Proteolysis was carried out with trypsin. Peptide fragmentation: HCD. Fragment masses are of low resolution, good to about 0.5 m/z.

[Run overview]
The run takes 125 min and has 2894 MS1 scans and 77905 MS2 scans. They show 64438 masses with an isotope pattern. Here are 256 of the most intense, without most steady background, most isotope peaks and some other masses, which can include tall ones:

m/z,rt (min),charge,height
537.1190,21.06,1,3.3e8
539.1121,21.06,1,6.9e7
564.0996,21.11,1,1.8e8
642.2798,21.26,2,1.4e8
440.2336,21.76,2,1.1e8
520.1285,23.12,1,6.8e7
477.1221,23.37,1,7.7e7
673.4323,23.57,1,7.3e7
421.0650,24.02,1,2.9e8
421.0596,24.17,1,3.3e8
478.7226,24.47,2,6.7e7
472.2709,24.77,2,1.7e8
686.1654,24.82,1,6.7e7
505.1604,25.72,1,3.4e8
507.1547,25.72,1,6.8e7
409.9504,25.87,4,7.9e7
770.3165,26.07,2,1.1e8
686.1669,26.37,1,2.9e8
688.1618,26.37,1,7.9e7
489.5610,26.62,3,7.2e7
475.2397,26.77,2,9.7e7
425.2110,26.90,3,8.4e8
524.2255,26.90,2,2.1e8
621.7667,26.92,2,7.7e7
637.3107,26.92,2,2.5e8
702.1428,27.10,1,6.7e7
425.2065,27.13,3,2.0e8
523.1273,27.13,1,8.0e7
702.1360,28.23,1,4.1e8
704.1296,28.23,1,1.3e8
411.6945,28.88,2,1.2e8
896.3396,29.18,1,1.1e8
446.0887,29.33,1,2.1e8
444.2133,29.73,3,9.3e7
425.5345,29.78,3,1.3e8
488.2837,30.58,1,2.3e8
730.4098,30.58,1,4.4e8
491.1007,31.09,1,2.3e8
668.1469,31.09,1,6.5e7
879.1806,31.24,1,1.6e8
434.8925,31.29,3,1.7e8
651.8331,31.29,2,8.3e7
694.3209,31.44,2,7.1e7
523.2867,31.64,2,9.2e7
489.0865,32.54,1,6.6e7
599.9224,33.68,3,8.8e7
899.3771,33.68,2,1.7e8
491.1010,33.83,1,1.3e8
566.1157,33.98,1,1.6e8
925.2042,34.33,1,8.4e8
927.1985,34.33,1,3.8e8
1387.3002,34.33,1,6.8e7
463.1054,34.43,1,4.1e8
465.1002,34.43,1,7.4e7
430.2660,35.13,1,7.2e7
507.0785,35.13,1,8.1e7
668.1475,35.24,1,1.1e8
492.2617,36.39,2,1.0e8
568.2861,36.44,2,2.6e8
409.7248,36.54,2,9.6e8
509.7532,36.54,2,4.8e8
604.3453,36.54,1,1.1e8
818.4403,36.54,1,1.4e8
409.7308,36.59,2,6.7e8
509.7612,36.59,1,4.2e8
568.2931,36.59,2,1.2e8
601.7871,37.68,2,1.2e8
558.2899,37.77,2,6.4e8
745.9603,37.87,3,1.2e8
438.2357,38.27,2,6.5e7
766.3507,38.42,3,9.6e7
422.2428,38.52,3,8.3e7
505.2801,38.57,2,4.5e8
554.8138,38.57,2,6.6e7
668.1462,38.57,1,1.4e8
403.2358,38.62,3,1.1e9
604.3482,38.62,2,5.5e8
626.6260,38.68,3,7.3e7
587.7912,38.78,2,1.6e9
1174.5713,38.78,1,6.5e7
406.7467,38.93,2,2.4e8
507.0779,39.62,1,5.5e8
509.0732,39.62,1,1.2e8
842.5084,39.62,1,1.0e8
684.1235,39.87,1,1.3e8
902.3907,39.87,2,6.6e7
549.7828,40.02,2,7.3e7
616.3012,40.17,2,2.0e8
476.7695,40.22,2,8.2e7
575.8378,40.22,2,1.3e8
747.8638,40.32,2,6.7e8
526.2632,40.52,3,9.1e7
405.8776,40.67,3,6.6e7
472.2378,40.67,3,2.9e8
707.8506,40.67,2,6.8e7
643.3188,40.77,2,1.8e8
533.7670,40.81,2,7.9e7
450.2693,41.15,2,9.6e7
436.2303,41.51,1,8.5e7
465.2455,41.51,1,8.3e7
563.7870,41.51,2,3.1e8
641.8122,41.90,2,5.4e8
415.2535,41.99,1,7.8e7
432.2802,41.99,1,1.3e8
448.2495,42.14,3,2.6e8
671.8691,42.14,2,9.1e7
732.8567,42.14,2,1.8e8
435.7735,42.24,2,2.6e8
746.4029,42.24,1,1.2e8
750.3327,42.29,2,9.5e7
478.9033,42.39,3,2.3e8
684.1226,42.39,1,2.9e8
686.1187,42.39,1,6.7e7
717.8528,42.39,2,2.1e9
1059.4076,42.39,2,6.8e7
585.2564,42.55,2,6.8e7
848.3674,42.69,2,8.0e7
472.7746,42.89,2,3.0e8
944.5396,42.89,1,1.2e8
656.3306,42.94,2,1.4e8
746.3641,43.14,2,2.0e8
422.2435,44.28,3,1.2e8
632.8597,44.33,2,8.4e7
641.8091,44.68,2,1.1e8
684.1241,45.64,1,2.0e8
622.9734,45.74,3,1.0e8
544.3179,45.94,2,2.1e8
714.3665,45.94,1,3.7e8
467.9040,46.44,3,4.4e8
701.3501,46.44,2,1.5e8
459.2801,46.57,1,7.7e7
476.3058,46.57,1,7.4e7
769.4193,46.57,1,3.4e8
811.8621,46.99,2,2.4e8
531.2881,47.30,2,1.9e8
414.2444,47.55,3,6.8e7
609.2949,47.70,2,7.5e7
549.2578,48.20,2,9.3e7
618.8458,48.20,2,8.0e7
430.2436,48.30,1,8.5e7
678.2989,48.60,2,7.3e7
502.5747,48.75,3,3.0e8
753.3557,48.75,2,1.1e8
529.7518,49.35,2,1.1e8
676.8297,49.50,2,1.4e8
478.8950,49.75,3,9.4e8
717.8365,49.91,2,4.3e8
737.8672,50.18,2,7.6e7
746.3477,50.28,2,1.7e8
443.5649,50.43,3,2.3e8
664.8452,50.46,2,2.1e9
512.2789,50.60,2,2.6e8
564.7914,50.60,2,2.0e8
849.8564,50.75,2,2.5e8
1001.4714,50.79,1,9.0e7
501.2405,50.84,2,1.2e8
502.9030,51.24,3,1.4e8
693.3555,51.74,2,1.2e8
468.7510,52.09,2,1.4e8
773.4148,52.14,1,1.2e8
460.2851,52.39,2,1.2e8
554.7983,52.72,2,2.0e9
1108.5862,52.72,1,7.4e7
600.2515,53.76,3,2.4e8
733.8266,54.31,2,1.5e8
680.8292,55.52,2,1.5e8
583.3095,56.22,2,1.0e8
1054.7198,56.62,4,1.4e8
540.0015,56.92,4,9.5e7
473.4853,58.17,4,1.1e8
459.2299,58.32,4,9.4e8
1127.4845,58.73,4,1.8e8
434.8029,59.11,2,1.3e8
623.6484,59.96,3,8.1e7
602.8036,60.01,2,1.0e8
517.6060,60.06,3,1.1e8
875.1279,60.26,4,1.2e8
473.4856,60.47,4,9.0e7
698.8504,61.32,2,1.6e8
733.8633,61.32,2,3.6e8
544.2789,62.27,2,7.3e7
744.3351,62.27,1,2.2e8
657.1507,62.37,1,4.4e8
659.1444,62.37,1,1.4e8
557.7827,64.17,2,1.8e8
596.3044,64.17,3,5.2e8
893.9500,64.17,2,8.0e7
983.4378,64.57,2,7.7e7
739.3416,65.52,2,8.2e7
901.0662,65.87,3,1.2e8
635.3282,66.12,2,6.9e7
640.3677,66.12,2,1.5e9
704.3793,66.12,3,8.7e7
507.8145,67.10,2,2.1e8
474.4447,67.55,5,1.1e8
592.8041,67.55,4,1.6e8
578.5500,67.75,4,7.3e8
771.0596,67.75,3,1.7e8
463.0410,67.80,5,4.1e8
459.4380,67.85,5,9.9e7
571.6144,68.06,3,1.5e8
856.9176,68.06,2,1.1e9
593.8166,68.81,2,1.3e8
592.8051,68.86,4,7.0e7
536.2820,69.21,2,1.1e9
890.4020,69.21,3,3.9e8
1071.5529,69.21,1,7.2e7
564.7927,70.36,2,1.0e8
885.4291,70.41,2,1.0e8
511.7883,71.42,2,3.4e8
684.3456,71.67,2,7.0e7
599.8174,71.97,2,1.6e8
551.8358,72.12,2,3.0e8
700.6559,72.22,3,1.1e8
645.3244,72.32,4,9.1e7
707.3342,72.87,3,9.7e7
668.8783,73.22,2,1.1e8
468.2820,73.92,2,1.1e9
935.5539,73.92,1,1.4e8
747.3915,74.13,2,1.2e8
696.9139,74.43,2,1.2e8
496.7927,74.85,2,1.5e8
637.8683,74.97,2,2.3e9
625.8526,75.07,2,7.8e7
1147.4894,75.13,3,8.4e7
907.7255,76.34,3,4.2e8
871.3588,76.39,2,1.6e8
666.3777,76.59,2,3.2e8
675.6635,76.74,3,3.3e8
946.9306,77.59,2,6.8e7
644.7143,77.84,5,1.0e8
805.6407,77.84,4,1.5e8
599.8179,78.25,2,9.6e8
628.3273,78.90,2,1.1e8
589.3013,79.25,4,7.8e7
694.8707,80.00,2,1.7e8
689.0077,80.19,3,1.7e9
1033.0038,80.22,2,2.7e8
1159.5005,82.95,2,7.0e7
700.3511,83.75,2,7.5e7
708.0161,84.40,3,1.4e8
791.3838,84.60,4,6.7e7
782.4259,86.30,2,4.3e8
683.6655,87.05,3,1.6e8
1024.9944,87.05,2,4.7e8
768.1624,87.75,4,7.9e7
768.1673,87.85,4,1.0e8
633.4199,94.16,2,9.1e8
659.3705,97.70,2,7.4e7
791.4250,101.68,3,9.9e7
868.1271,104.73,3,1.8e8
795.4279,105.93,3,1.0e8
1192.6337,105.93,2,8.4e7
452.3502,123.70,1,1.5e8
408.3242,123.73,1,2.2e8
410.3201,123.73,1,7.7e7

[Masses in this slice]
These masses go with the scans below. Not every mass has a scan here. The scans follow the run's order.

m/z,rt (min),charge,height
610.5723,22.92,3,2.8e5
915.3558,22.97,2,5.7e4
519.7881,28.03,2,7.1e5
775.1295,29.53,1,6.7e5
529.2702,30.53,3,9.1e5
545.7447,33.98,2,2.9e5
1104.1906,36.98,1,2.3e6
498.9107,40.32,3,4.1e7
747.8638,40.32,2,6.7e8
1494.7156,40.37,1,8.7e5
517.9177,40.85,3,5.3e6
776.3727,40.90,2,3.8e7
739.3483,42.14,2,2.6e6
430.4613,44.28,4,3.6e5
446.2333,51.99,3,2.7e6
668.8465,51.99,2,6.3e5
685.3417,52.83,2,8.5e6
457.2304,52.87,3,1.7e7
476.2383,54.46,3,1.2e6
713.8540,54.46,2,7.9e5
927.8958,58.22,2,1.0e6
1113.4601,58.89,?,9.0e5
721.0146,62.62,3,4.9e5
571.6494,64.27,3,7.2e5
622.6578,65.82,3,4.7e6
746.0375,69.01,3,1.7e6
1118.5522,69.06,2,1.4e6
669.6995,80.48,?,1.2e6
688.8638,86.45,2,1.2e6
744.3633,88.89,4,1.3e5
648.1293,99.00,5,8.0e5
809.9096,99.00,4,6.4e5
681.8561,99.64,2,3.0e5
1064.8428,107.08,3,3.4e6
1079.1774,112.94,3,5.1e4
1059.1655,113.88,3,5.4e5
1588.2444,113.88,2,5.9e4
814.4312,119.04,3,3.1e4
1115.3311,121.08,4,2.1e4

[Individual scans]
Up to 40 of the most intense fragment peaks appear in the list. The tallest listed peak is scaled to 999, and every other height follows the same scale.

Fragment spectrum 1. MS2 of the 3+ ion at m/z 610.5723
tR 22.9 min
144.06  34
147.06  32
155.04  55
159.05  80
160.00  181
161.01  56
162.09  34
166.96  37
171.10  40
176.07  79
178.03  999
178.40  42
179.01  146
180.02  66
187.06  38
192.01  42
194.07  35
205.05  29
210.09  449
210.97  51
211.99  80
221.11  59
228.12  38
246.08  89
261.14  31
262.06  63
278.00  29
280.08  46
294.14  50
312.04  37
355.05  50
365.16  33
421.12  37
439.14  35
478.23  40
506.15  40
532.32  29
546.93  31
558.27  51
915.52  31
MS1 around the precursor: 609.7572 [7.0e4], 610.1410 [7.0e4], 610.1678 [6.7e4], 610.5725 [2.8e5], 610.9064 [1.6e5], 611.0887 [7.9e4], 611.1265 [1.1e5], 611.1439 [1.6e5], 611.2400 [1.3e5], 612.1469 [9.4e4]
Peaks accounted for:
b3: 246.08
b2: 159.05
y4: 558.27
b3-H2O: 228.12
y3: 421.12
y1: 147.06
y2: 261.14
First choice: TGSTTFC[Carbamidomethyl]C[Carbamidomethyl]NQDHC[Carbamidomethyl]NK
Posterior probability: 90%

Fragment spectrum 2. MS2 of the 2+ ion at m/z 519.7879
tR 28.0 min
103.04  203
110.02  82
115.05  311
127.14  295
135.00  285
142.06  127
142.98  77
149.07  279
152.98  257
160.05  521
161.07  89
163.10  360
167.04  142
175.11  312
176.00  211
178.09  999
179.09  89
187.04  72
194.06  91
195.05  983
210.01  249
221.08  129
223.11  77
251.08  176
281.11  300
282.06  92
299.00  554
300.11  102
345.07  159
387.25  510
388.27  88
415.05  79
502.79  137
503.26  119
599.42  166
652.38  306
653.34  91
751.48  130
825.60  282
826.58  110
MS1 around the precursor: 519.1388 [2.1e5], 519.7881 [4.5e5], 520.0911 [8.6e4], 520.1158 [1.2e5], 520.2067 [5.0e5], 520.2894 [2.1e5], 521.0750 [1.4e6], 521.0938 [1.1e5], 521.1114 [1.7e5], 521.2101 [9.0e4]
Peaks accounted for:
y3: 387.25
y1: 175.11
b5: 652.38
y7: 825.60
y5: 599.42
b6: 751.48
y7 isotope: 826.58
b5 isotope: 653.34
y3 isotope: 388.27
First choice: [Carbamidomethyl]-RPEPDVLR
Posterior probability: 35%

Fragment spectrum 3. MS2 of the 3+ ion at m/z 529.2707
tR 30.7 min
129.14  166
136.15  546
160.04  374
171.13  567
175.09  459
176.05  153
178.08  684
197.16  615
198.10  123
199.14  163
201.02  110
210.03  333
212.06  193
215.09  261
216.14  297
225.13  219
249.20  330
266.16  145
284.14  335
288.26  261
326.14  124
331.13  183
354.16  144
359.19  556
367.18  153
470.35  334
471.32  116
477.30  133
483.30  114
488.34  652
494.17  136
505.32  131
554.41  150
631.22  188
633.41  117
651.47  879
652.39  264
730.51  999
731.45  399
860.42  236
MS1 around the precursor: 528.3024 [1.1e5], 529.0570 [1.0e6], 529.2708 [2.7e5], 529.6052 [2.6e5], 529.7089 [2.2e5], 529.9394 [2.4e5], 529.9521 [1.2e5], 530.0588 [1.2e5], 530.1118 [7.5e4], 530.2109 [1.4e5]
Peaks accounted for:
y6: 651.47
Y immonium: 136.15
y2: 284.14
a2: 249.20
y6 isotope: 652.39
y1-H2O: 129.14
y5: 554.41
y2-H2O: 266.16
y6^2: 326.14
y6-H2O: 633.41
y4: 483.30
First choice: LYSQDSQLPAAQHK
Posterior probability: 90%

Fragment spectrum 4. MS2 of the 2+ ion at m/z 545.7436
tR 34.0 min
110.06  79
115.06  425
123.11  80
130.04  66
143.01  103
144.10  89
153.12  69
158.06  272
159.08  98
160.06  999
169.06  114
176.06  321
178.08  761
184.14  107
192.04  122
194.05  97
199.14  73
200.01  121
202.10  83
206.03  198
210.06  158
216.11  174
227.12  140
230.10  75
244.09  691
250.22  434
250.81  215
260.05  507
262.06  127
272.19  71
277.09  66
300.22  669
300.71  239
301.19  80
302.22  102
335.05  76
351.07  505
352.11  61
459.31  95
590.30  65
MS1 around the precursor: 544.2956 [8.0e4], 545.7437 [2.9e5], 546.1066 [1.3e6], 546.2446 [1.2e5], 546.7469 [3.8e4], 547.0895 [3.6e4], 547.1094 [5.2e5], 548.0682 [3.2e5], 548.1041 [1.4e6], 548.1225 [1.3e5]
Peaks accounted for:
b3: 244.09
a3: 216.11
y2: 227.12
b2-H2O: 169.06
H immonium: 110.06
y5: 590.30
First choice: EGGGSLAEYHA
Posterior probability: 65%

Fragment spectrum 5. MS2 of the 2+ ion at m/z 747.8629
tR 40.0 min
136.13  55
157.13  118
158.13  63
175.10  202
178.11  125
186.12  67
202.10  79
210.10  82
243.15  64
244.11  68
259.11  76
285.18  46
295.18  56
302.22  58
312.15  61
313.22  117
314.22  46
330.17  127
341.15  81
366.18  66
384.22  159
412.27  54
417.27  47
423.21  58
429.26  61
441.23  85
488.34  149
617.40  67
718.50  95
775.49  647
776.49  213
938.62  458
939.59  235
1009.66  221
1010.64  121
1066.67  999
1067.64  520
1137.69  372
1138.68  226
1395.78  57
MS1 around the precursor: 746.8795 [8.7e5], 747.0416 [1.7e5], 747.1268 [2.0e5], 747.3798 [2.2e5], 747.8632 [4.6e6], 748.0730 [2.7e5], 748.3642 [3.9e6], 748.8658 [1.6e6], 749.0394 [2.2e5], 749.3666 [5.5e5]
Peaks accounted for:
y10: 1066.67
y7: 775.49
y10 isotope: 1067.64
y8: 938.62
y11: 1137.69
y8 isotope: 939.59
y11 isotope: 1138.68
y9: 1009.66
y7 isotope: 776.49
y1: 175.10
y4: 488.34
a4: 330.17
y9 isotope: 1010.64
b2: 157.13
y6: 718.50
b4-NH3: 341.15
b3: 244.11
y5: 617.40
b5: 429.26
y14: 1395.78
Y immonium: 136.13
b5-NH3: 412.27
y3: 417.27
First choice: VGSNAGAYGTEALER
Posterior probability: 99%

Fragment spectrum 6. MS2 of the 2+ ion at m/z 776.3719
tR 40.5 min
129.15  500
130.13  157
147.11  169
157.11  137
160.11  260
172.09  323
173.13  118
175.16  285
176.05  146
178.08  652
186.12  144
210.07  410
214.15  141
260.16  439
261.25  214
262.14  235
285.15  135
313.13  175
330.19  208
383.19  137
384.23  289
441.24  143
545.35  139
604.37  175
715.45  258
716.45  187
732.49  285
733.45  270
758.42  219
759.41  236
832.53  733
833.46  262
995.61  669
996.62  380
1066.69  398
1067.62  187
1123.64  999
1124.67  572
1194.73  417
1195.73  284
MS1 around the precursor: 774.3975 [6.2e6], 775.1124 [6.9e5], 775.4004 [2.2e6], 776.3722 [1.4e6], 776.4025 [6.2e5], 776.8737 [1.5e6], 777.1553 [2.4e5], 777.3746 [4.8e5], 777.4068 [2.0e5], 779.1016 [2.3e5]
Compared with scan 5, this peptide measures about 57.02 Da heavier. Recurring here: that scan's b2 and y1. Moved by the same mass: that scan's y4 to 545.35, y7 to 832.53, y8 to 995.61, y9 to 1066.69, y10 to 1123.64.
Peaks accounted for:
y10: 1123.64
y7: 832.53
y8: 995.61
y10 isotope: 1124.67
a2: 129.15
y11: 1194.73
y9: 1066.69
y8 isotope: 996.62
y1: 175.16
y11 isotope: 1195.73
y7 isotope: 833.46
b9-H2O: 759.41
y6-NH3: 758.42
a4: 330.19
y9 isotope: 1067.62
y4: 545.35
b2: 157.11
First choice: VGSNAGAYGTEALE[Carbamidomethyl]R
Posterior probability: 65%

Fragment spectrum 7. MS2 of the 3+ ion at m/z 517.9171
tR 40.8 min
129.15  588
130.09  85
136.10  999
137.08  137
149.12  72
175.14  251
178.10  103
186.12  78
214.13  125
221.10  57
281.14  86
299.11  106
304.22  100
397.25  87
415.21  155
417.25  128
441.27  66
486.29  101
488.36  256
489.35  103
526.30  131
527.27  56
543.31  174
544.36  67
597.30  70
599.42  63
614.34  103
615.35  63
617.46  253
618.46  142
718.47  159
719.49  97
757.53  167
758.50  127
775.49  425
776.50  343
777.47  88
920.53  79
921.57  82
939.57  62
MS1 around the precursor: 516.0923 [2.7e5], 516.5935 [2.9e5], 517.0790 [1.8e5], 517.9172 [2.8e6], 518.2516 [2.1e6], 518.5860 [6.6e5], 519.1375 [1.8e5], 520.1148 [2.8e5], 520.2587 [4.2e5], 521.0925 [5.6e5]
Against scan 5, this peptide measures about 57.02 Da heavier. Shared peaks include scan 5's y1, y3, y4, y5, y6 and y7. Moved by the same mass: scan 5's b2 to 214.13, b5 to 486.29.
Peaks accounted for:
Y immonium: 136.10
a1: 129.15
y7: 775.49
y4: 488.36
y5: 617.46
y1: 175.14
b6: 543.31
y6: 718.47
b4: 415.21
b6-NH3: 526.30
y3: 417.25
b2: 214.13
b7: 614.34
y4 isotope: 489.35
b5: 486.29
y2: 304.22
y6 isotope: 719.49
b4-H2O: 397.25
y8-H2O: 920.53
a2: 186.12
b7-NH3: 597.30
b6 isotope: 544.36
y5-H2O: 599.42
b6-NH3 isotope: 527.27
First choice: [Carbamidomethyl]-VGSNAGAYGTEALER
Posterior probability: 70%

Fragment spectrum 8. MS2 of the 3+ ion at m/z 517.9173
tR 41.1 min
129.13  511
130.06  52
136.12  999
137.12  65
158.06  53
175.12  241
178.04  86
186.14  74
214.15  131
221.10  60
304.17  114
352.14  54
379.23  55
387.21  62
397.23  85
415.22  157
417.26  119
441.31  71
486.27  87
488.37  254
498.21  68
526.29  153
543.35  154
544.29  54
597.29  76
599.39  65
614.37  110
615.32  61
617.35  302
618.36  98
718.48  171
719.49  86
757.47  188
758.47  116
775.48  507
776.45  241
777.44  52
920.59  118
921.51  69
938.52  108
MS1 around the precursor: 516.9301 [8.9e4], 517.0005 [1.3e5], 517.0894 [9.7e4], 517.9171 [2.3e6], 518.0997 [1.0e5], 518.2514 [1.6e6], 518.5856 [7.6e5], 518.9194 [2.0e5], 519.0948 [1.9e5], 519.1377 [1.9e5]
Against scan 5, this peptide measures about 57.02 Da heavier. The peaks in common include that scan's y1, y3, y4, y5, y6, y7 and y8. Moved by the same mass: scan 5's b2 to 214.15, b5 to 486.27.
Peaks accounted for:
Y immonium: 136.12
a1: 129.13
y7: 775.48
y5: 617.35
y4: 488.37
y1: 175.12
y7 isotope: 776.45
y7-H2O: 757.47
y6: 718.48
b4: 415.22
b6: 543.35
b6-NH3: 526.29
b2: 214.15
y3: 417.26
y7-H2O isotope: 758.47
y2: 304.17
b7: 614.37
y8: 938.52
y5 isotope: 618.36
b5: 486.27
y6 isotope: 719.49
b4-H2O: 397.23
b7-NH3: 597.29
a2: 186.14
y5-H2O: 599.39
a4: 387.21
y7-H2O^2: 379.23
b6 isotope: 544.29
y1-NH3: 158.06
b8: 777.44
First choice: [Carbamidomethyl]-VGSNAGAYGTEALER
Posterior probability: 70%

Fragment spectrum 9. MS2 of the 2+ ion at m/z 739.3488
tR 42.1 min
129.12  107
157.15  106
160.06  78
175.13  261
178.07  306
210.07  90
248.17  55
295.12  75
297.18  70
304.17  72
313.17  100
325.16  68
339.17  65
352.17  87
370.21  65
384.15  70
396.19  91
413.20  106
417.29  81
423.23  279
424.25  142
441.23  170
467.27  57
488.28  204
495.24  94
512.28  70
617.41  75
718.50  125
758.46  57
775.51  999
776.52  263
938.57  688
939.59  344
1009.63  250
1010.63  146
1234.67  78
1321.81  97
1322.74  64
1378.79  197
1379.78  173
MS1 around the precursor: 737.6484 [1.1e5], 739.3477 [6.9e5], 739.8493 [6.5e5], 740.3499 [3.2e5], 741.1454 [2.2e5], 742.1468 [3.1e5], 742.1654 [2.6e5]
Relative to scan 5, this peptide measures about 17.03 Da lighter. Shared peaks include that scan's y1, y3, y4, y5, y6, y7, y8 and y9. Shifted by that mass: scan 5's y14 to 1378.79.
Peaks accounted for:
y7: 775.51
y8: 938.57
y8 isotope: 939.59
y7 isotope: 776.52
y1: 175.13
y9: 1009.63
y4: 488.28
y14: 1378.79
y14 isotope: 1379.78
a6: 441.23
y9 isotope: 1010.63
y6: 718.50
a2: 129.12
b2: 157.15
a4: 313.17
y13: 1321.81
y3: 417.29
y12: 1234.67
y5: 617.41
y2: 304.17
a5: 384.15
a7: 512.28
y13 isotope: 1322.74
y7-NH3: 758.46
First choice: VGSN[Ammonia-loss]AGAYGTEALER
Posterior probability: 70%

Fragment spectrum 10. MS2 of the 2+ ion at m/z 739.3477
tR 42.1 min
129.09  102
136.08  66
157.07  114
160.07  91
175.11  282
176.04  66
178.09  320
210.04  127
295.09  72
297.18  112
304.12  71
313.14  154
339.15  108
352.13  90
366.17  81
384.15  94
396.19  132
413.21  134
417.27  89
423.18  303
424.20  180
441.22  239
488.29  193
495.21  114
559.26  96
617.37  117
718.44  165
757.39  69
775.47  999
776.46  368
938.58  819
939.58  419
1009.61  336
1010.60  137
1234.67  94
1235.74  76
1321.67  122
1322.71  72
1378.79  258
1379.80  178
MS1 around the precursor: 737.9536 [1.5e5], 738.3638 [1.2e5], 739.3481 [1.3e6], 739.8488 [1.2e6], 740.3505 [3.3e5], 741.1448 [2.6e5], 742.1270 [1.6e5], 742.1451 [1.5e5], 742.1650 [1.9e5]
Compared with scan 5, this peptide measures about 17.03 Da lighter. Recurring here: that scan's y1, y3, y4, y5, y6, y7, y8 and y9. Moved by the same mass: that scan's y14 to 1378.79.
Peaks accounted for:
y7: 775.47
y8: 938.58
y8 isotope: 939.58
y7 isotope: 776.46
y9: 1009.61
y1: 175.11
y14: 1378.79
a6: 441.22
y4: 488.29
y14 isotope: 1379.80
y6: 718.44
a4: 313.14
y9 isotope: 1010.60
y13: 1321.67
y5: 617.37
b2: 157.07
a2: 129.09
a5: 384.15
y12: 1234.67
y3: 417.27
y12 isotope: 1235.74
y13 isotope: 1322.71
y2: 304.12
y7-H2O: 757.39
Y immonium: 136.08
First choice: VGSN[Ammonia-loss]AGAYGTEALER
Posterior probability: 70%

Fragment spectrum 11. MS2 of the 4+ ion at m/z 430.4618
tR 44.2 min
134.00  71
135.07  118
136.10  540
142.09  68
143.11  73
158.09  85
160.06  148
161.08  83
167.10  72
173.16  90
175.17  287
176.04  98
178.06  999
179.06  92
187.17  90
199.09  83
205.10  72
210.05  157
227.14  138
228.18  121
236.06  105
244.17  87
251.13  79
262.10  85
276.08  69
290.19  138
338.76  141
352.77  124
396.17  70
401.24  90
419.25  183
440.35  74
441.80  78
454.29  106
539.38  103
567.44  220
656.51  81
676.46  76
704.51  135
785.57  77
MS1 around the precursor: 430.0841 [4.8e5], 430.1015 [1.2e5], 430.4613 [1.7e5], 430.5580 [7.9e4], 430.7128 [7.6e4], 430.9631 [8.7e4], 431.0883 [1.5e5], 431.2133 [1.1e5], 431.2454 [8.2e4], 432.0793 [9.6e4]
Peaks accounted for:
Y immonium: 136.10
y1: 175.17
b5: 567.44
y3: 419.25
y2: 290.19
b2-NH3: 227.14
b6: 704.51
b6^2: 352.77
b4: 454.29
a5: 539.38
y3-H2O: 401.24
b2: 244.17
y1-NH3: 158.09
a6: 676.46
First choice: SRPLIHFGNDYEDR
Posterior probability: 99%

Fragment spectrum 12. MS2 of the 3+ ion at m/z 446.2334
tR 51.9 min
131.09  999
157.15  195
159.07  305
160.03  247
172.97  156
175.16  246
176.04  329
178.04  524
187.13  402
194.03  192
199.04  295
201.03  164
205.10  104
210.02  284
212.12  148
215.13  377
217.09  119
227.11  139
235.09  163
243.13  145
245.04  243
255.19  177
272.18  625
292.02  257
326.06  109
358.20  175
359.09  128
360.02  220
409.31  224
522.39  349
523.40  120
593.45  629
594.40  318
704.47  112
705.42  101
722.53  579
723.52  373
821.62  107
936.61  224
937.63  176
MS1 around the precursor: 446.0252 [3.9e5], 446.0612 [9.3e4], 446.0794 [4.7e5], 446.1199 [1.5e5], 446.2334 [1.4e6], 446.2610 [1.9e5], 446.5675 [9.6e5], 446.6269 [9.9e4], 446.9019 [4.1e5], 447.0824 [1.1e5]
Peaks accounted for:
a2: 131.09
y5: 593.45
y2 or b3: 272.18
y6: 722.53
y4: 522.39
y5 isotope: 594.40
b2: 159.07
y1: 175.16
y3: 409.31
y8: 936.61
y1-H2O: 157.15
y2-NH3 or b3-NH3: 255.19
y4 isotope: 523.40
y6-H2O: 704.47
y7: 821.62
y3^2: 205.10
First choice: SALEDVEALHPR
Posterior probability: 99%

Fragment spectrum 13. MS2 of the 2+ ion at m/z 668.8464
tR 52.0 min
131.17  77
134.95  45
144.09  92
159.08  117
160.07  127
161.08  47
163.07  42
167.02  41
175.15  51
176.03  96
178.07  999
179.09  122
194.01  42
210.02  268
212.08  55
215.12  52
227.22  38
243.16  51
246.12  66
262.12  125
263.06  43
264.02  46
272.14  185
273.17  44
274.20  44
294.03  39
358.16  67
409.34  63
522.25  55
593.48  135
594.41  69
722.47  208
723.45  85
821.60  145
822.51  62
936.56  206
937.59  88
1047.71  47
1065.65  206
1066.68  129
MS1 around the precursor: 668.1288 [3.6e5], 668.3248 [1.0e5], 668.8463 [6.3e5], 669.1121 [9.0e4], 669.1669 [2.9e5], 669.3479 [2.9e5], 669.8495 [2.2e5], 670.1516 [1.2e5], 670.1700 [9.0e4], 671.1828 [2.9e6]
The same neutral mass as scan 12, in a different charge state and at about the same time. Recurring here: that scan's b2, y1, y3, y4, y5, y6, y7 and y8.
Peaks accounted for:
y6: 722.47
y8: 936.56
y9 or b10: 1065.65
y2 or b3: 272.14
y7: 821.60
y5: 593.48
b2: 159.08
y8 isotope: 937.59
y6 isotope: 723.45
a2: 131.17
y5 isotope: 594.41
y3: 409.34
y7 isotope: 822.51
y4: 522.25
y1: 175.15
First choice: SALEDVEALHPR
Posterior probability: 99%

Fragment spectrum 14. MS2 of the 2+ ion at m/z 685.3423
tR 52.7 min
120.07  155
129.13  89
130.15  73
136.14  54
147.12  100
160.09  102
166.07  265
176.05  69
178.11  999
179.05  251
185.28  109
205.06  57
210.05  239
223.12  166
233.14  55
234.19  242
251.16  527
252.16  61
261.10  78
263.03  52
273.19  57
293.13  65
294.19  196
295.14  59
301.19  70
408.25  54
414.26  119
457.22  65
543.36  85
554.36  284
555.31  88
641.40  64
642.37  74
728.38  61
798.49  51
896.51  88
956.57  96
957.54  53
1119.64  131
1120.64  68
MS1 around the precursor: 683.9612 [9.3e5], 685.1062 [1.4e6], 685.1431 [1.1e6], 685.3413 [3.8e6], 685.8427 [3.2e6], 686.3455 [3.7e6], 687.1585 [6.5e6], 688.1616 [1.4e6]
Peaks accounted for:
b2: 251.16
y4: 554.36
b2-NH3: 234.19
y2: 294.19
a2: 223.12
F immonium: 120.07
y9: 1119.64
b3: 414.26
y1: 147.12
y8: 956.57
y1-H2O: 129.13
b8-NH3: 896.51
y4 isotope: 555.31
b4: 543.36
b5: 642.37
y9 isotope: 1120.64
y3: 457.22
y5: 641.40
y6: 728.38
b2-H2O: 233.14
Y immonium: 136.14
y8 isotope: 957.54
b7-H2O: 798.49
First choice: LHYEVSSPYFK
Posterior probability: 99%

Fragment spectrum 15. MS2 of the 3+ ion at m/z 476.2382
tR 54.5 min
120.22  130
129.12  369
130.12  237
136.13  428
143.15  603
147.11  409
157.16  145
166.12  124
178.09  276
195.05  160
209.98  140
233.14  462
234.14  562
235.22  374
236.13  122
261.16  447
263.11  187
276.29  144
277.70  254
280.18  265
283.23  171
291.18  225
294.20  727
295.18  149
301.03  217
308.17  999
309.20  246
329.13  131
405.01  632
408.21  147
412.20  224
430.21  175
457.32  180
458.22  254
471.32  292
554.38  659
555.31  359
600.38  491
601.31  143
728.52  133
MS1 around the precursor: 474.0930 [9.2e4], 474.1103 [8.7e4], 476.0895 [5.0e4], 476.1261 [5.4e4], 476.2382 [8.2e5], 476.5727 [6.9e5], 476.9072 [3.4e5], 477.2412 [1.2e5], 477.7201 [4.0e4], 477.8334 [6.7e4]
Peaks accounted for:
b2: 308.17
y2: 294.20
y4: 554.38
a1: 143.15
b4: 600.38
Y immonium: 136.13
y1: 147.11
y1-H2O: 129.12
b3: 471.32
a2: 280.18
y4^2: 277.70
y3: 457.32
y2-H2O: 276.29
b4 isotope: 601.31
y6: 728.52
F immonium: 120.22
First choice: [Carbamidomethyl]-LHYEVSSPYFK
Posterior probability: 40%
Alternative assignments: LH[Carbamidomethyl]YEVSSPYFK, probability 30%
Positional isomers that this scan does not fully resolve.

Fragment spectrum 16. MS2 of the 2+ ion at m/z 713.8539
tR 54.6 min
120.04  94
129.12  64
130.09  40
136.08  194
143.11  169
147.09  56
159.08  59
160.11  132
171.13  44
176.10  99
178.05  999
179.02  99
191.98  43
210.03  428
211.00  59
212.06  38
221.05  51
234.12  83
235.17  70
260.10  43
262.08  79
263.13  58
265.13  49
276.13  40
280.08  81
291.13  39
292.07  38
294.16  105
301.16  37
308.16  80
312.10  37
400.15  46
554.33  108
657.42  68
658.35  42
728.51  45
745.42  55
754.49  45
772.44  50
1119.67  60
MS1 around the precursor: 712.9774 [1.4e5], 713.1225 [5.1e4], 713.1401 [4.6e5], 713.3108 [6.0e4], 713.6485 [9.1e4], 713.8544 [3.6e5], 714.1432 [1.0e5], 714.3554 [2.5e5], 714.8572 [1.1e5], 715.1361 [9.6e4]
Against scan 14, this peptide measures about 57.02 Da heavier. Recurring here: scan 14's y1, y2, y4 and y9. Moved by the same mass: that scan's b2 to 308.16.
Peaks accounted for:
Y immonium: 136.08
a1: 143.11
y4: 554.33
y2: 294.16
F immonium: 120.04
a2: 280.08
b2: 308.16
y1-H2O: 129.12
y9: 1119.67
y1: 147.09
b1: 171.13
y2-H2O: 276.13
b2-NH3: 291.13
First choice: [Carbamidomethyl]-LHYEVSSPYFK
Posterior probability: 50%
Alternative assignments: LH[Carbamidomethyl]YEVSSPYFK, probability 35%
Positional isomers that this scan does not fully resolve.

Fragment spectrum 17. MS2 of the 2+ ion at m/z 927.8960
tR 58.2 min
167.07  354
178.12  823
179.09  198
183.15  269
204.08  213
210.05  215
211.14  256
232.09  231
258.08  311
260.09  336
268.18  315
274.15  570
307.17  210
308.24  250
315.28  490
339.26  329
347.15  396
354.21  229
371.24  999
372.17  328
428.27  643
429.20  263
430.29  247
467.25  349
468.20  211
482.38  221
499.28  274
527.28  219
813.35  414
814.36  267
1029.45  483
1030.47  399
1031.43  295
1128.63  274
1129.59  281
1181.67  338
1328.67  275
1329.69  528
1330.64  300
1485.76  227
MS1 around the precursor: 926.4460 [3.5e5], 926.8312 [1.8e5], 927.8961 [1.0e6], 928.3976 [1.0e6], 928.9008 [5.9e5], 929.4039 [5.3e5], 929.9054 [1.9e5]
Peaks accounted for:
b3: 371.24
b4: 428.27
y8: 1029.45
y6: 813.35
y8 isotope: 1030.47
y3: 467.25
b3 isotope: 372.17
b2: 258.08
y11: 1328.67
y9: 1128.63
a5: 499.28
y6 isotope: 814.36
b3-NH3: 354.21
b5: 527.28
y2: 307.17
First choice: C[Carbamidomethyl]PLGVSLVTDGC[Carbamidomethyl]EC[Carbamidomethyl]C[Carbamidomethyl]K
Posterior probability: 99%

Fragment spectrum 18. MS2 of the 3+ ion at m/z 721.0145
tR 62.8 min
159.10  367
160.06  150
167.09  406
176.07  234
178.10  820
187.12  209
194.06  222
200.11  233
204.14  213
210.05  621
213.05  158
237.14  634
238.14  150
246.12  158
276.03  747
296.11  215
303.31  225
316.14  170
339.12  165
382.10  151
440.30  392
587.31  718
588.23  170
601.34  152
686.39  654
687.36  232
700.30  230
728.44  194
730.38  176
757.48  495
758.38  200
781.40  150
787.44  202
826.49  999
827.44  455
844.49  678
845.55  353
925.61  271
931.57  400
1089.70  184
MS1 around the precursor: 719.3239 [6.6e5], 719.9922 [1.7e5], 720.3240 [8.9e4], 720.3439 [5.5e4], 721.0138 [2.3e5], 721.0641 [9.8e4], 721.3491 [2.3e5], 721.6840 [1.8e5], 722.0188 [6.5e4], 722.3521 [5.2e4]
Peaks accounted for:
b8-H2O or y8-H2O: 826.49
b5 or y5: 587.31
y8 or b8: 844.49
b6: 686.39
b7: 757.48
a1: 167.09
y9: 931.57
y4: 440.30
b6 isotope: 687.36
y3: 303.31
b2: 296.11
y2: 204.14
y2-NH3: 187.12
y7: 787.44
b7 isotope: 758.38
y11: 1089.70
First choice: H[Carbamidomethyl]TFSGVASVESASGEAFHVGK
Posterior probability: 60%
Alternative assignments: [Carbamidomethyl]-HTFSGVASVESASGEAFHVGK, probability 10%
Positional isomers that this scan does not fully resolve.

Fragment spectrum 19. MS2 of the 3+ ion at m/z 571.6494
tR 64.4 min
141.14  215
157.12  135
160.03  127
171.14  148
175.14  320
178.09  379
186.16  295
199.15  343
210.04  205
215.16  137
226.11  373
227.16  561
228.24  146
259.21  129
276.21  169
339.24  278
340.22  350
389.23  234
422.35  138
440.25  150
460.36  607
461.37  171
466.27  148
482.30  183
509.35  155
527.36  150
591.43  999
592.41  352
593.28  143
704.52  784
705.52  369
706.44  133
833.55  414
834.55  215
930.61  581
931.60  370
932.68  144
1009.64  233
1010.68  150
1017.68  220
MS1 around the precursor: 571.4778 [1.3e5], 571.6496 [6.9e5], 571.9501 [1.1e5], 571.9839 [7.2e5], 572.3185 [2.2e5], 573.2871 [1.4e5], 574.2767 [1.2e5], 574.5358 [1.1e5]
Peaks accounted for:
y5: 591.43
y6: 704.52
y4: 460.36
y8: 930.61
y7: 833.55
b3^2: 178.09
y8 isotope: 931.60
y6 isotope: 705.52
y5 isotope: 592.41
y1: 175.14
b1: 186.16
y3: 389.23
b9: 1009.64
y9: 1017.68
y7 isotope: 834.55
b4: 482.30
y4 isotope: 461.37
y2: 276.21
y9^2: 509.35
b9 isotope: 1010.68
y1-H2O: 157.12
y2-NH3: 259.21
First choice: [Carbamidomethyl]-KAPQLTSPELMALTR
Posterior probability: 70%

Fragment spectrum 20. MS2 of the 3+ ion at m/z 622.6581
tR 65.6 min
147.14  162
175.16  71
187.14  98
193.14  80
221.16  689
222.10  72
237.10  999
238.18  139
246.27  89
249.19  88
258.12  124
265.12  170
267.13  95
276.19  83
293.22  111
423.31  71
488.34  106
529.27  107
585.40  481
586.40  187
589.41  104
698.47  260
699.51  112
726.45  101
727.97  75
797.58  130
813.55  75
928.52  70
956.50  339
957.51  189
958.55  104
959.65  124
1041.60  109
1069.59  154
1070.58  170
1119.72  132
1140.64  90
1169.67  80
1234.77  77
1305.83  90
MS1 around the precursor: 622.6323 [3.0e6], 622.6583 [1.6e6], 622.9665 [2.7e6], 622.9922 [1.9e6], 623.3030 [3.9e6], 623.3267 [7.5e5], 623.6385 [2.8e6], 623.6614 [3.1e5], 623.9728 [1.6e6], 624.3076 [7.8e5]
Peaks accounted for:
y11^2: 585.40
y9: 956.50
y9 isotope: 957.51
y10: 1070.58
y1: 147.14
y2: 246.27
y11: 1169.67
First choice: ANLDAPDVNIEGPDAKVK
Posterior probability: 75%

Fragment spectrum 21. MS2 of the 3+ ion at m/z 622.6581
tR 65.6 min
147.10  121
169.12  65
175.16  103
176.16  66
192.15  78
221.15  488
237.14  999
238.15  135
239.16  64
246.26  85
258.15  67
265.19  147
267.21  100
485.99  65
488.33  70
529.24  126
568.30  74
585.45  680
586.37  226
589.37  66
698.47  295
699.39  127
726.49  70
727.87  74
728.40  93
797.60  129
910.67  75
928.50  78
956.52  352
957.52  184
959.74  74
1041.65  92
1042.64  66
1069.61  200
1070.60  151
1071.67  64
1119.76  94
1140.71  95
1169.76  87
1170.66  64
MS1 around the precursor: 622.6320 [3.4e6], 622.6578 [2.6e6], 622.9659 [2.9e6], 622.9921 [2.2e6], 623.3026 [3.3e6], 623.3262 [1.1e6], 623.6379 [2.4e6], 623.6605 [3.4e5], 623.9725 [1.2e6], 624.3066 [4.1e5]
Peaks accounted for:
y11^2: 585.45
y9: 956.52
y9 isotope: 957.52
y1: 147.10
y11: 1169.76
y2: 246.26
b2-NH3: 169.12
y11 isotope: 1170.66
First choice: ANLDAPDVNIEGPDAKVK
Posterior probability: 70%

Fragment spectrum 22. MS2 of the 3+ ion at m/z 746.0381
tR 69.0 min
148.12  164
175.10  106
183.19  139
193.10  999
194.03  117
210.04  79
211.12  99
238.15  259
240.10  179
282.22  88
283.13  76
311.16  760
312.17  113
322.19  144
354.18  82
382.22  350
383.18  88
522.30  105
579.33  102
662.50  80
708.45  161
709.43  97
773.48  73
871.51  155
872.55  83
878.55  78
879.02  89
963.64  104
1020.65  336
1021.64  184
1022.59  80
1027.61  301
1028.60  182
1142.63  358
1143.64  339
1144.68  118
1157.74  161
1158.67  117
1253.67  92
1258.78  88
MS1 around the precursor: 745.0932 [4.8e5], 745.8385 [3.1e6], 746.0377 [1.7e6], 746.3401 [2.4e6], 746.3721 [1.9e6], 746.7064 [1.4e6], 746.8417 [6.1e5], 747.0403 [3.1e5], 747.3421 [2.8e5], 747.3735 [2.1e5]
Peaks accounted for:
b3: 311.16
b4: 382.22
y10: 1020.65
y10 isotope: 1021.64
b2: 240.10
y11: 1157.74
y11 isotope: 1158.67
y1: 175.10
y9 or y19^2: 963.64
y11^2: 579.33
y5^2: 282.22
y12: 1258.78
b4 isotope: 383.18
a4: 354.18
y6: 662.50
y17^2: 878.55
y15^2: 773.48
First choice: [Gln->pyro-Glu]-QQAAVPLASETHGGEDVAVFAR
Posterior probability: 99%

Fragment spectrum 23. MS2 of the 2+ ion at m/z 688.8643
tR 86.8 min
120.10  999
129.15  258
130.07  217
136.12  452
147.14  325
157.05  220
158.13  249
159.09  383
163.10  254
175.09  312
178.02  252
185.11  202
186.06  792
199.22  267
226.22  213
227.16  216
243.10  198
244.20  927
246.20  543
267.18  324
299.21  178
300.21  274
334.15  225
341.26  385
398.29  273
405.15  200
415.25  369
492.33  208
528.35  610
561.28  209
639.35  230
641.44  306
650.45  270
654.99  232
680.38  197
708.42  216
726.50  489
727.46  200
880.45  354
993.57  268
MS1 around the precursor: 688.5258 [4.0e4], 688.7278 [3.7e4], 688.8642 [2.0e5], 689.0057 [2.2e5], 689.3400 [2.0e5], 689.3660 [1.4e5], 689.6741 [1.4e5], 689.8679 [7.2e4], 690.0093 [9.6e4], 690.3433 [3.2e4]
Peaks accounted for:
F immonium: 120.10
b2: 186.06
y2: 246.20
W immonium: 159.09
y4-NH3: 415.25
y1: 147.14
y3-NH3: 300.21
y6: 650.45
b1 or y1-H2O: 129.15
a2: 158.13
y5-H2O: 561.28
b3: 299.21
First choice: [Carbamidomethyl]-AGIELWAFDAVK
Posterior probability: 75%

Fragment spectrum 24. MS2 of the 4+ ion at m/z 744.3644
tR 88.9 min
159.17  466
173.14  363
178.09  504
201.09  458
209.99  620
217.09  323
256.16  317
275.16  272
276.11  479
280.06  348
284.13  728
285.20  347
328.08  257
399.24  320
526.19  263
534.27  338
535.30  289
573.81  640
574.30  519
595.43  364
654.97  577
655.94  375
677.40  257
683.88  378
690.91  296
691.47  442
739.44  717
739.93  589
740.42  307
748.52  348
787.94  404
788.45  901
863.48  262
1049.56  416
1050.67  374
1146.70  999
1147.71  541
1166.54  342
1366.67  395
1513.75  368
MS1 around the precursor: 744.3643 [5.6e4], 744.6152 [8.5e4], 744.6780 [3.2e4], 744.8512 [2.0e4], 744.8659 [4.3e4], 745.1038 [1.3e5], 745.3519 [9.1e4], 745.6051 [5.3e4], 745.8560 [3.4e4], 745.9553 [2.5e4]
Peaks accounted for:
y2: 284.13
y12^2: 739.44
y5: 691.47
y8: 1049.56
y13^2: 787.94
b5: 595.43
a2: 280.06
y11^2: 690.91
b6-NH3: 677.40
First choice: C[Carbamidomethyl]FSSLVVDETYVPPPFSDDKFIFHK
Posterior probability: 90%

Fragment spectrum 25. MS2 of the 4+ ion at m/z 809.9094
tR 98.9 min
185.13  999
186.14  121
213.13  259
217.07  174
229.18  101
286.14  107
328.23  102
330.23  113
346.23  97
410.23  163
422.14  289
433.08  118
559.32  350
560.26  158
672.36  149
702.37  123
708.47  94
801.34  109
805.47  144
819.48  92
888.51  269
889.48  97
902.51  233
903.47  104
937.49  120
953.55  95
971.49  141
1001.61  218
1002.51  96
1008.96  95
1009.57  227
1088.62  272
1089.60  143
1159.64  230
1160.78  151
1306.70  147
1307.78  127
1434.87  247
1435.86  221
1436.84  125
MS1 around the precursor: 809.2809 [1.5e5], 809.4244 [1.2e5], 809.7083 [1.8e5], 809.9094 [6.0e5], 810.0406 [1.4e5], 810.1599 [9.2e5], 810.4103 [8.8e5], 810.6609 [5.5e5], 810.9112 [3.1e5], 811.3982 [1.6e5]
Peaks accounted for:
a2: 185.13
y4: 559.32
y3: 422.14
y9: 1088.62
y7: 888.51
b2: 213.13
y13: 1434.87
y10: 1159.64
y13 isotope: 1435.86
y8: 1001.61
y4 isotope: 560.26
y10 isotope: 1160.78
y5: 672.36
y11: 1306.70
prec-H2O^4: 805.47
y9 isotope: 1089.60
y11 isotope: 1307.78
y6: 801.34
b3: 328.23
y7 isotope: 889.48
y8 isotope: 1002.51
y27^3: 1008.96
y17^2: 953.55
First choice: VLDTFSEGLKQLDDLKGAFASLSELHC[Carbamidomethyl]DK
Posterior probability: 99%

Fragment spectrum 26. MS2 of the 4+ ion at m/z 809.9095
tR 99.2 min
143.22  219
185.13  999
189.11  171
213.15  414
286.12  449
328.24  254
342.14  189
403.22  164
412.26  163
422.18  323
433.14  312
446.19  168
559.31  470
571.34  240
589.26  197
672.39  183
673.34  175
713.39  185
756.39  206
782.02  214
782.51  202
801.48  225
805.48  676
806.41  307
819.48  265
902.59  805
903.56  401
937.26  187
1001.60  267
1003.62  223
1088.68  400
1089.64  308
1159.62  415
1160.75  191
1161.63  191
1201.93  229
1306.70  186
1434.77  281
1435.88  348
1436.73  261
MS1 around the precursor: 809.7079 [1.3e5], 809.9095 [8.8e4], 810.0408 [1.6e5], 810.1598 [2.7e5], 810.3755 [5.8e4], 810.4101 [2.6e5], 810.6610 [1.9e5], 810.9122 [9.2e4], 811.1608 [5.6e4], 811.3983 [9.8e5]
The same precursor as scan 25 and at about the same time. Shared peaks include that scan's y4, y5, y6, y8, y9, y10, y11 and y13.
Peaks accounted for:
a2: 185.13
prec-H2O^4: 805.48
y4: 559.31
y10: 1159.62
b2: 213.15
y9: 1088.68
y3: 422.18
y9 isotope: 1089.64
y13: 1434.77
y8: 1001.60
b3: 328.24
y6: 801.48
y10 isotope: 1160.75
y25^3: 937.26
y11: 1306.70
y5: 672.39
First choice: VLDTFSEGLKQLDDLKGAFASLSELHC[Carbamidomethyl]DK
Posterior probability: 99%

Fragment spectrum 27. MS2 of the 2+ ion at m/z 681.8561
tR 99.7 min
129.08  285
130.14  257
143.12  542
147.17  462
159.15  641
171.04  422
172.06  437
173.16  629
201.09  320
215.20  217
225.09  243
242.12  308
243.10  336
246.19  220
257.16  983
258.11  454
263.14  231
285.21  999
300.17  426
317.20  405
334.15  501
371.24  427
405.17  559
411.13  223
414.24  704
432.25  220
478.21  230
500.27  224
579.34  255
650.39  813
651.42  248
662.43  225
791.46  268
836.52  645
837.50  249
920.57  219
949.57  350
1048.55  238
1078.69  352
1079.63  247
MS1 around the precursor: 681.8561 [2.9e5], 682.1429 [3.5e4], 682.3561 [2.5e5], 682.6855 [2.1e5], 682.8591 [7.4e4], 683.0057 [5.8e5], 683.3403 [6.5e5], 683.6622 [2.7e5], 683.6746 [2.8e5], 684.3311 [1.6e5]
Peaks accounted for:
b3: 285.21
a3: 257.16
y6: 650.39
b4: 414.24
y7: 836.52
W immonium: 159.15
y1: 147.17
b2: 172.06
y3: 317.20
y9: 1078.69
y8: 949.57
y1-H2O: 129.08
y5: 579.34
y7 isotope: 837.50
y6 isotope: 651.42
y9 isotope: 1079.63
y4: 432.25
y2: 246.19
First choice: [Carbamyl]-AGIELWAFDAVK
Posterior probability: 85%

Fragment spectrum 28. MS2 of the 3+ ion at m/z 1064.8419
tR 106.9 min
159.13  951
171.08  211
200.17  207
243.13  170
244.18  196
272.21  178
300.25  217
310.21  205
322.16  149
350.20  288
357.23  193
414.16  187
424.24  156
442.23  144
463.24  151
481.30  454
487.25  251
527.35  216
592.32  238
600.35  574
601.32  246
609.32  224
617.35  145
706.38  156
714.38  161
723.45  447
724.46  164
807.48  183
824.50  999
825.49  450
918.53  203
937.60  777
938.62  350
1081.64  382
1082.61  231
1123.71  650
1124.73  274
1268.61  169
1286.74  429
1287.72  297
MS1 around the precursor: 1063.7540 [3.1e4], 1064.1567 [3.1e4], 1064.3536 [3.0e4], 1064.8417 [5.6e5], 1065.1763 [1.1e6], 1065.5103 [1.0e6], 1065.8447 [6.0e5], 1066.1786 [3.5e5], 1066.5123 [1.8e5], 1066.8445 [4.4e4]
Peaks accounted for:
y7: 824.50
W immonium: 159.13
y8: 937.60
y9: 1123.71
b6-NH3: 600.35
y4: 481.30
y7 isotope: 825.49
y6: 723.45
y10: 1286.74
b10: 1081.64
y8 isotope: 938.62
y10 isotope: 1287.72
y9 isotope: 1124.73
b5-NH3: 487.25
b6-NH3 isotope: 601.32
y5-NH3: 592.32
b10 isotope: 1082.61
y5: 609.32
y2: 310.21
b9: 918.53
y7-NH3: 807.48
y10-H2O: 1268.61
y6 isotope: 724.46
b7-H2O: 714.38
y6-NH3: 706.38
y3: 424.24
y4-H2O: 463.24
b6: 617.35
First choice: QGFGNIDGEYWLGLENIYWLTNQGNYK
Posterior probability: 90%

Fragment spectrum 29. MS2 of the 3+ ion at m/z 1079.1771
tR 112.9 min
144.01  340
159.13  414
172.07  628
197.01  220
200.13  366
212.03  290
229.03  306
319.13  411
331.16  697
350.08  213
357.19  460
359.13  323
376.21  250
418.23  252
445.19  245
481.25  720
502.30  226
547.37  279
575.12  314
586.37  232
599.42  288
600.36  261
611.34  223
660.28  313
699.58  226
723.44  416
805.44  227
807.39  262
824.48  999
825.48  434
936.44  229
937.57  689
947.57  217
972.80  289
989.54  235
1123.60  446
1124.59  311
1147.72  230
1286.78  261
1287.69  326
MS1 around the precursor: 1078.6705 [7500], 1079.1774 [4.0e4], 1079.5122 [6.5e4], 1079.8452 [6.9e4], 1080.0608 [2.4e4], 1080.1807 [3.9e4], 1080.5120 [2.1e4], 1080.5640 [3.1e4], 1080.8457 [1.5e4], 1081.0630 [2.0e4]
Peaks accounted for:
y7: 824.48
y4: 481.25
y8: 937.57
b1: 172.07
y9: 1123.60
y7 isotope: 825.48
y6: 723.44
W immonium: 159.13
a1: 144.01
b6: 660.28
b2: 229.03
b2-NH3: 212.03
b5: 547.37
y7-NH3: 807.39
y10: 1286.78
b3: 376.21
First choice: [Carbamyl]-QGFGNIDGEYWLGLENIYWLTNQGNYK
Posterior probability: 40%

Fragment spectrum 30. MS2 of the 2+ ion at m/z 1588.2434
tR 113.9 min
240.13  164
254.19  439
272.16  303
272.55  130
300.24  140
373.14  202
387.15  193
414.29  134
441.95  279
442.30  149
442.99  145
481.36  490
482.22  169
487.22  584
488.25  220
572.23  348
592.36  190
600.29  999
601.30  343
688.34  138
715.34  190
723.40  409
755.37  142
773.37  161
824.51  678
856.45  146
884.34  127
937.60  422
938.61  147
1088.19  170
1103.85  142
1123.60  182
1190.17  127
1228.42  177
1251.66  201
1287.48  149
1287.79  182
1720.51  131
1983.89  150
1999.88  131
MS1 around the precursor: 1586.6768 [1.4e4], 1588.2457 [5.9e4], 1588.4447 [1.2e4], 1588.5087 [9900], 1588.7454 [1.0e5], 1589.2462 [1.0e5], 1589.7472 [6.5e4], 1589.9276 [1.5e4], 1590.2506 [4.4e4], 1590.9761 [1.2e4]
Compared with scan 28, this peptide measures about 17.03 Da lighter. The peaks in common include that scan's y4, y6, y7, y8 and y9. Moved by the same mass: scan 28's b6 to 600.29.
Peaks accounted for:
b6: 600.29
y7: 824.51
b5: 487.22
y4: 481.36
y8: 937.60
y6: 723.40
a6: 572.23
b6 isotope: 601.30
b5 isotope: 488.25
b4: 373.14
b7: 715.34
y5-NH3: 592.36
y9: 1123.60
y4 isotope: 482.22
y8 isotope: 938.61
b8-NH3: 755.37
b9-NH3: 884.34
First choice: [Gln->pyro-Glu]-QGFGNIDGEYWLGLENIYWLTNQGNYK
Posterior probability: 90%

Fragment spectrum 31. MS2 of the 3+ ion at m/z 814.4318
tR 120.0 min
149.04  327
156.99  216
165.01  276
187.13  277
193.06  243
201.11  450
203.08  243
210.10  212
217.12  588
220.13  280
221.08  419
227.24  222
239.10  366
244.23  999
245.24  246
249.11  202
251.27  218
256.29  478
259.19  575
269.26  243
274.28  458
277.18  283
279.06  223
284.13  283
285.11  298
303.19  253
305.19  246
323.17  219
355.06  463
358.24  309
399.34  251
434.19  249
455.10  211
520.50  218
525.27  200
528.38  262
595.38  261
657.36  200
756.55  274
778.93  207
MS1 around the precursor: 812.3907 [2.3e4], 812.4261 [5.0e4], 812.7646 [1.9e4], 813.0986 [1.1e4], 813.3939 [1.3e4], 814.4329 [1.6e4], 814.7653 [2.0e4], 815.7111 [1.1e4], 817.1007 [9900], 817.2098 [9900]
Peaks accounted for: nothing assigned
First choice: unidentified

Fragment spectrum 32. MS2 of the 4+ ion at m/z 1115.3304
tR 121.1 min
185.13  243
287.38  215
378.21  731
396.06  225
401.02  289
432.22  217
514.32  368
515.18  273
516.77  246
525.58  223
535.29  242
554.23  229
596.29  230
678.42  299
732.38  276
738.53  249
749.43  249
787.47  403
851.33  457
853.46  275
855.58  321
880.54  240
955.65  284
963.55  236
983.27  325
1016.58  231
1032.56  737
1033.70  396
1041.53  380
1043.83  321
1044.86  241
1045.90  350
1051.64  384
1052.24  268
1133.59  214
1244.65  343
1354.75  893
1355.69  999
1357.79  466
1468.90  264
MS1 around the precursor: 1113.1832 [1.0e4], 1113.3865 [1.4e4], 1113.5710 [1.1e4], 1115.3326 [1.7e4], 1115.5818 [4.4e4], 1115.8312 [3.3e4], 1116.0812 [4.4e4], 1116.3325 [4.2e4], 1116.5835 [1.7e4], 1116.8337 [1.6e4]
Peaks accounted for:
y12: 1354.75
b3-H2O: 378.21
y9: 1041.53
y7: 853.46
y6: 738.53
b6-H2O: 749.43
b7: 880.54
b3: 396.06
First choice: MTYIEEISTQILVLPYVGQELNMVILLPSESTDVYTVEK
Posterior probability: 60%

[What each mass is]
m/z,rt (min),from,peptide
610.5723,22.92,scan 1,TGSTTFC[Carbamidomethyl]C[Carbamidomethyl]NQDHC[Carbamidomethyl]NK
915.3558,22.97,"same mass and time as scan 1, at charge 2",TGSTTFC[Carbamidomethyl]C[Carbamidomethyl]NQDHC[Carbamidomethyl]NK
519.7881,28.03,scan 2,[Carbamidomethyl]-RPEPDVLR (only a guess)
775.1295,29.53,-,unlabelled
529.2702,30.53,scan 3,LYSQDSQLPAAQHK
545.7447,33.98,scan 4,EGGGSLAEYHA (uncertain)
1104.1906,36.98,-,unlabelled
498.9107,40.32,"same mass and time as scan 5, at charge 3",VGSNAGAYGTEALER
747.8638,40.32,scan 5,VGSNAGAYGTEALER
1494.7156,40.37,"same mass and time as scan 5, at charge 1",VGSNAGAYGTEALER
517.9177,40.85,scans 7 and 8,[Carbamidomethyl]-VGSNAGAYGTEALER (uncertain)
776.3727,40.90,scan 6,VGSNAGAYGTEALE[Carbamidomethyl]R (uncertain)
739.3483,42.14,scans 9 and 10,VGSN[Ammonia-loss]AGAYGTEALER (uncertain)
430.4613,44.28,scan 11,SRPLIHFGNDYEDR
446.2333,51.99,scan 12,SALEDVEALHPR
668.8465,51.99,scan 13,SALEDVEALHPR
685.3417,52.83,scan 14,LHYEVSSPYFK
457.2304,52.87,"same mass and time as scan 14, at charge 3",LHYEVSSPYFK
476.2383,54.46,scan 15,[Carbamidomethyl]-LHYEVSSPYFK (only a guess)
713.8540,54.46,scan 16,[Carbamidomethyl]-LHYEVSSPYFK (site uncertain)
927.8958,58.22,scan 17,C[Carbamidomethyl]PLGVSLVTDGC[Carbamidomethyl]EC[Carbamidomethyl]C[Carbamidomethyl]K
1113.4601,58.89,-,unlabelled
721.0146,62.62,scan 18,H[Carbamidomethyl]TFSGVASVESASGEAFHVGK (uncertain)
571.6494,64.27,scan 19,[Carbamidomethyl]-KAPQLTSPELMALTR (uncertain)
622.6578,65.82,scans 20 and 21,ANLDAPDVNIEGPDAKVK (uncertain)
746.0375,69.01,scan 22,[Gln->pyro-Glu]-QQAAVPLASETHGGEDVAVFAR
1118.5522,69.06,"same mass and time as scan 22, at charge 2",[Gln->pyro-Glu]-QQAAVPLASETHGGEDVAVFAR
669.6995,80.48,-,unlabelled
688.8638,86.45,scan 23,[Carbamidomethyl]-AGIELWAFDAVK (uncertain)
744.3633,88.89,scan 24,C[Carbamidomethyl]FSSLVVDETYVPPPFSDDKFIFHK
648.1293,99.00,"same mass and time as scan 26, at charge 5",VLDTFSEGLKQLDDLKGAFASLSELHC[Carbamidomethyl]DK
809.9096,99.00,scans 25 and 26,VLDTFSEGLKQLDDLKGAFASLSELHC[Carbamidomethyl]DK
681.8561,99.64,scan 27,[Carbamyl]-AGIELWAFDAVK
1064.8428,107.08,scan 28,QGFGNIDGEYWLGLENIYWLTNQGNYK
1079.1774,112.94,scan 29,[Carbamyl]-QGFGNIDGEYWLGLENIYWLTNQGNYK (only a guess)
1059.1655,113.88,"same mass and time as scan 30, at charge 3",[Gln->pyro-Glu]-QGFGNIDGEYWLGLENIYWLTNQGNYK
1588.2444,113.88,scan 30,[Gln->pyro-Glu]-QGFGNIDGEYWLGLENIYWLTNQGNYK
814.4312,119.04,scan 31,unlabelled
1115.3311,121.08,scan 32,MTYIEEISTQILVLPYVGQELNMVILLPSESTDVYTVEK (uncertain)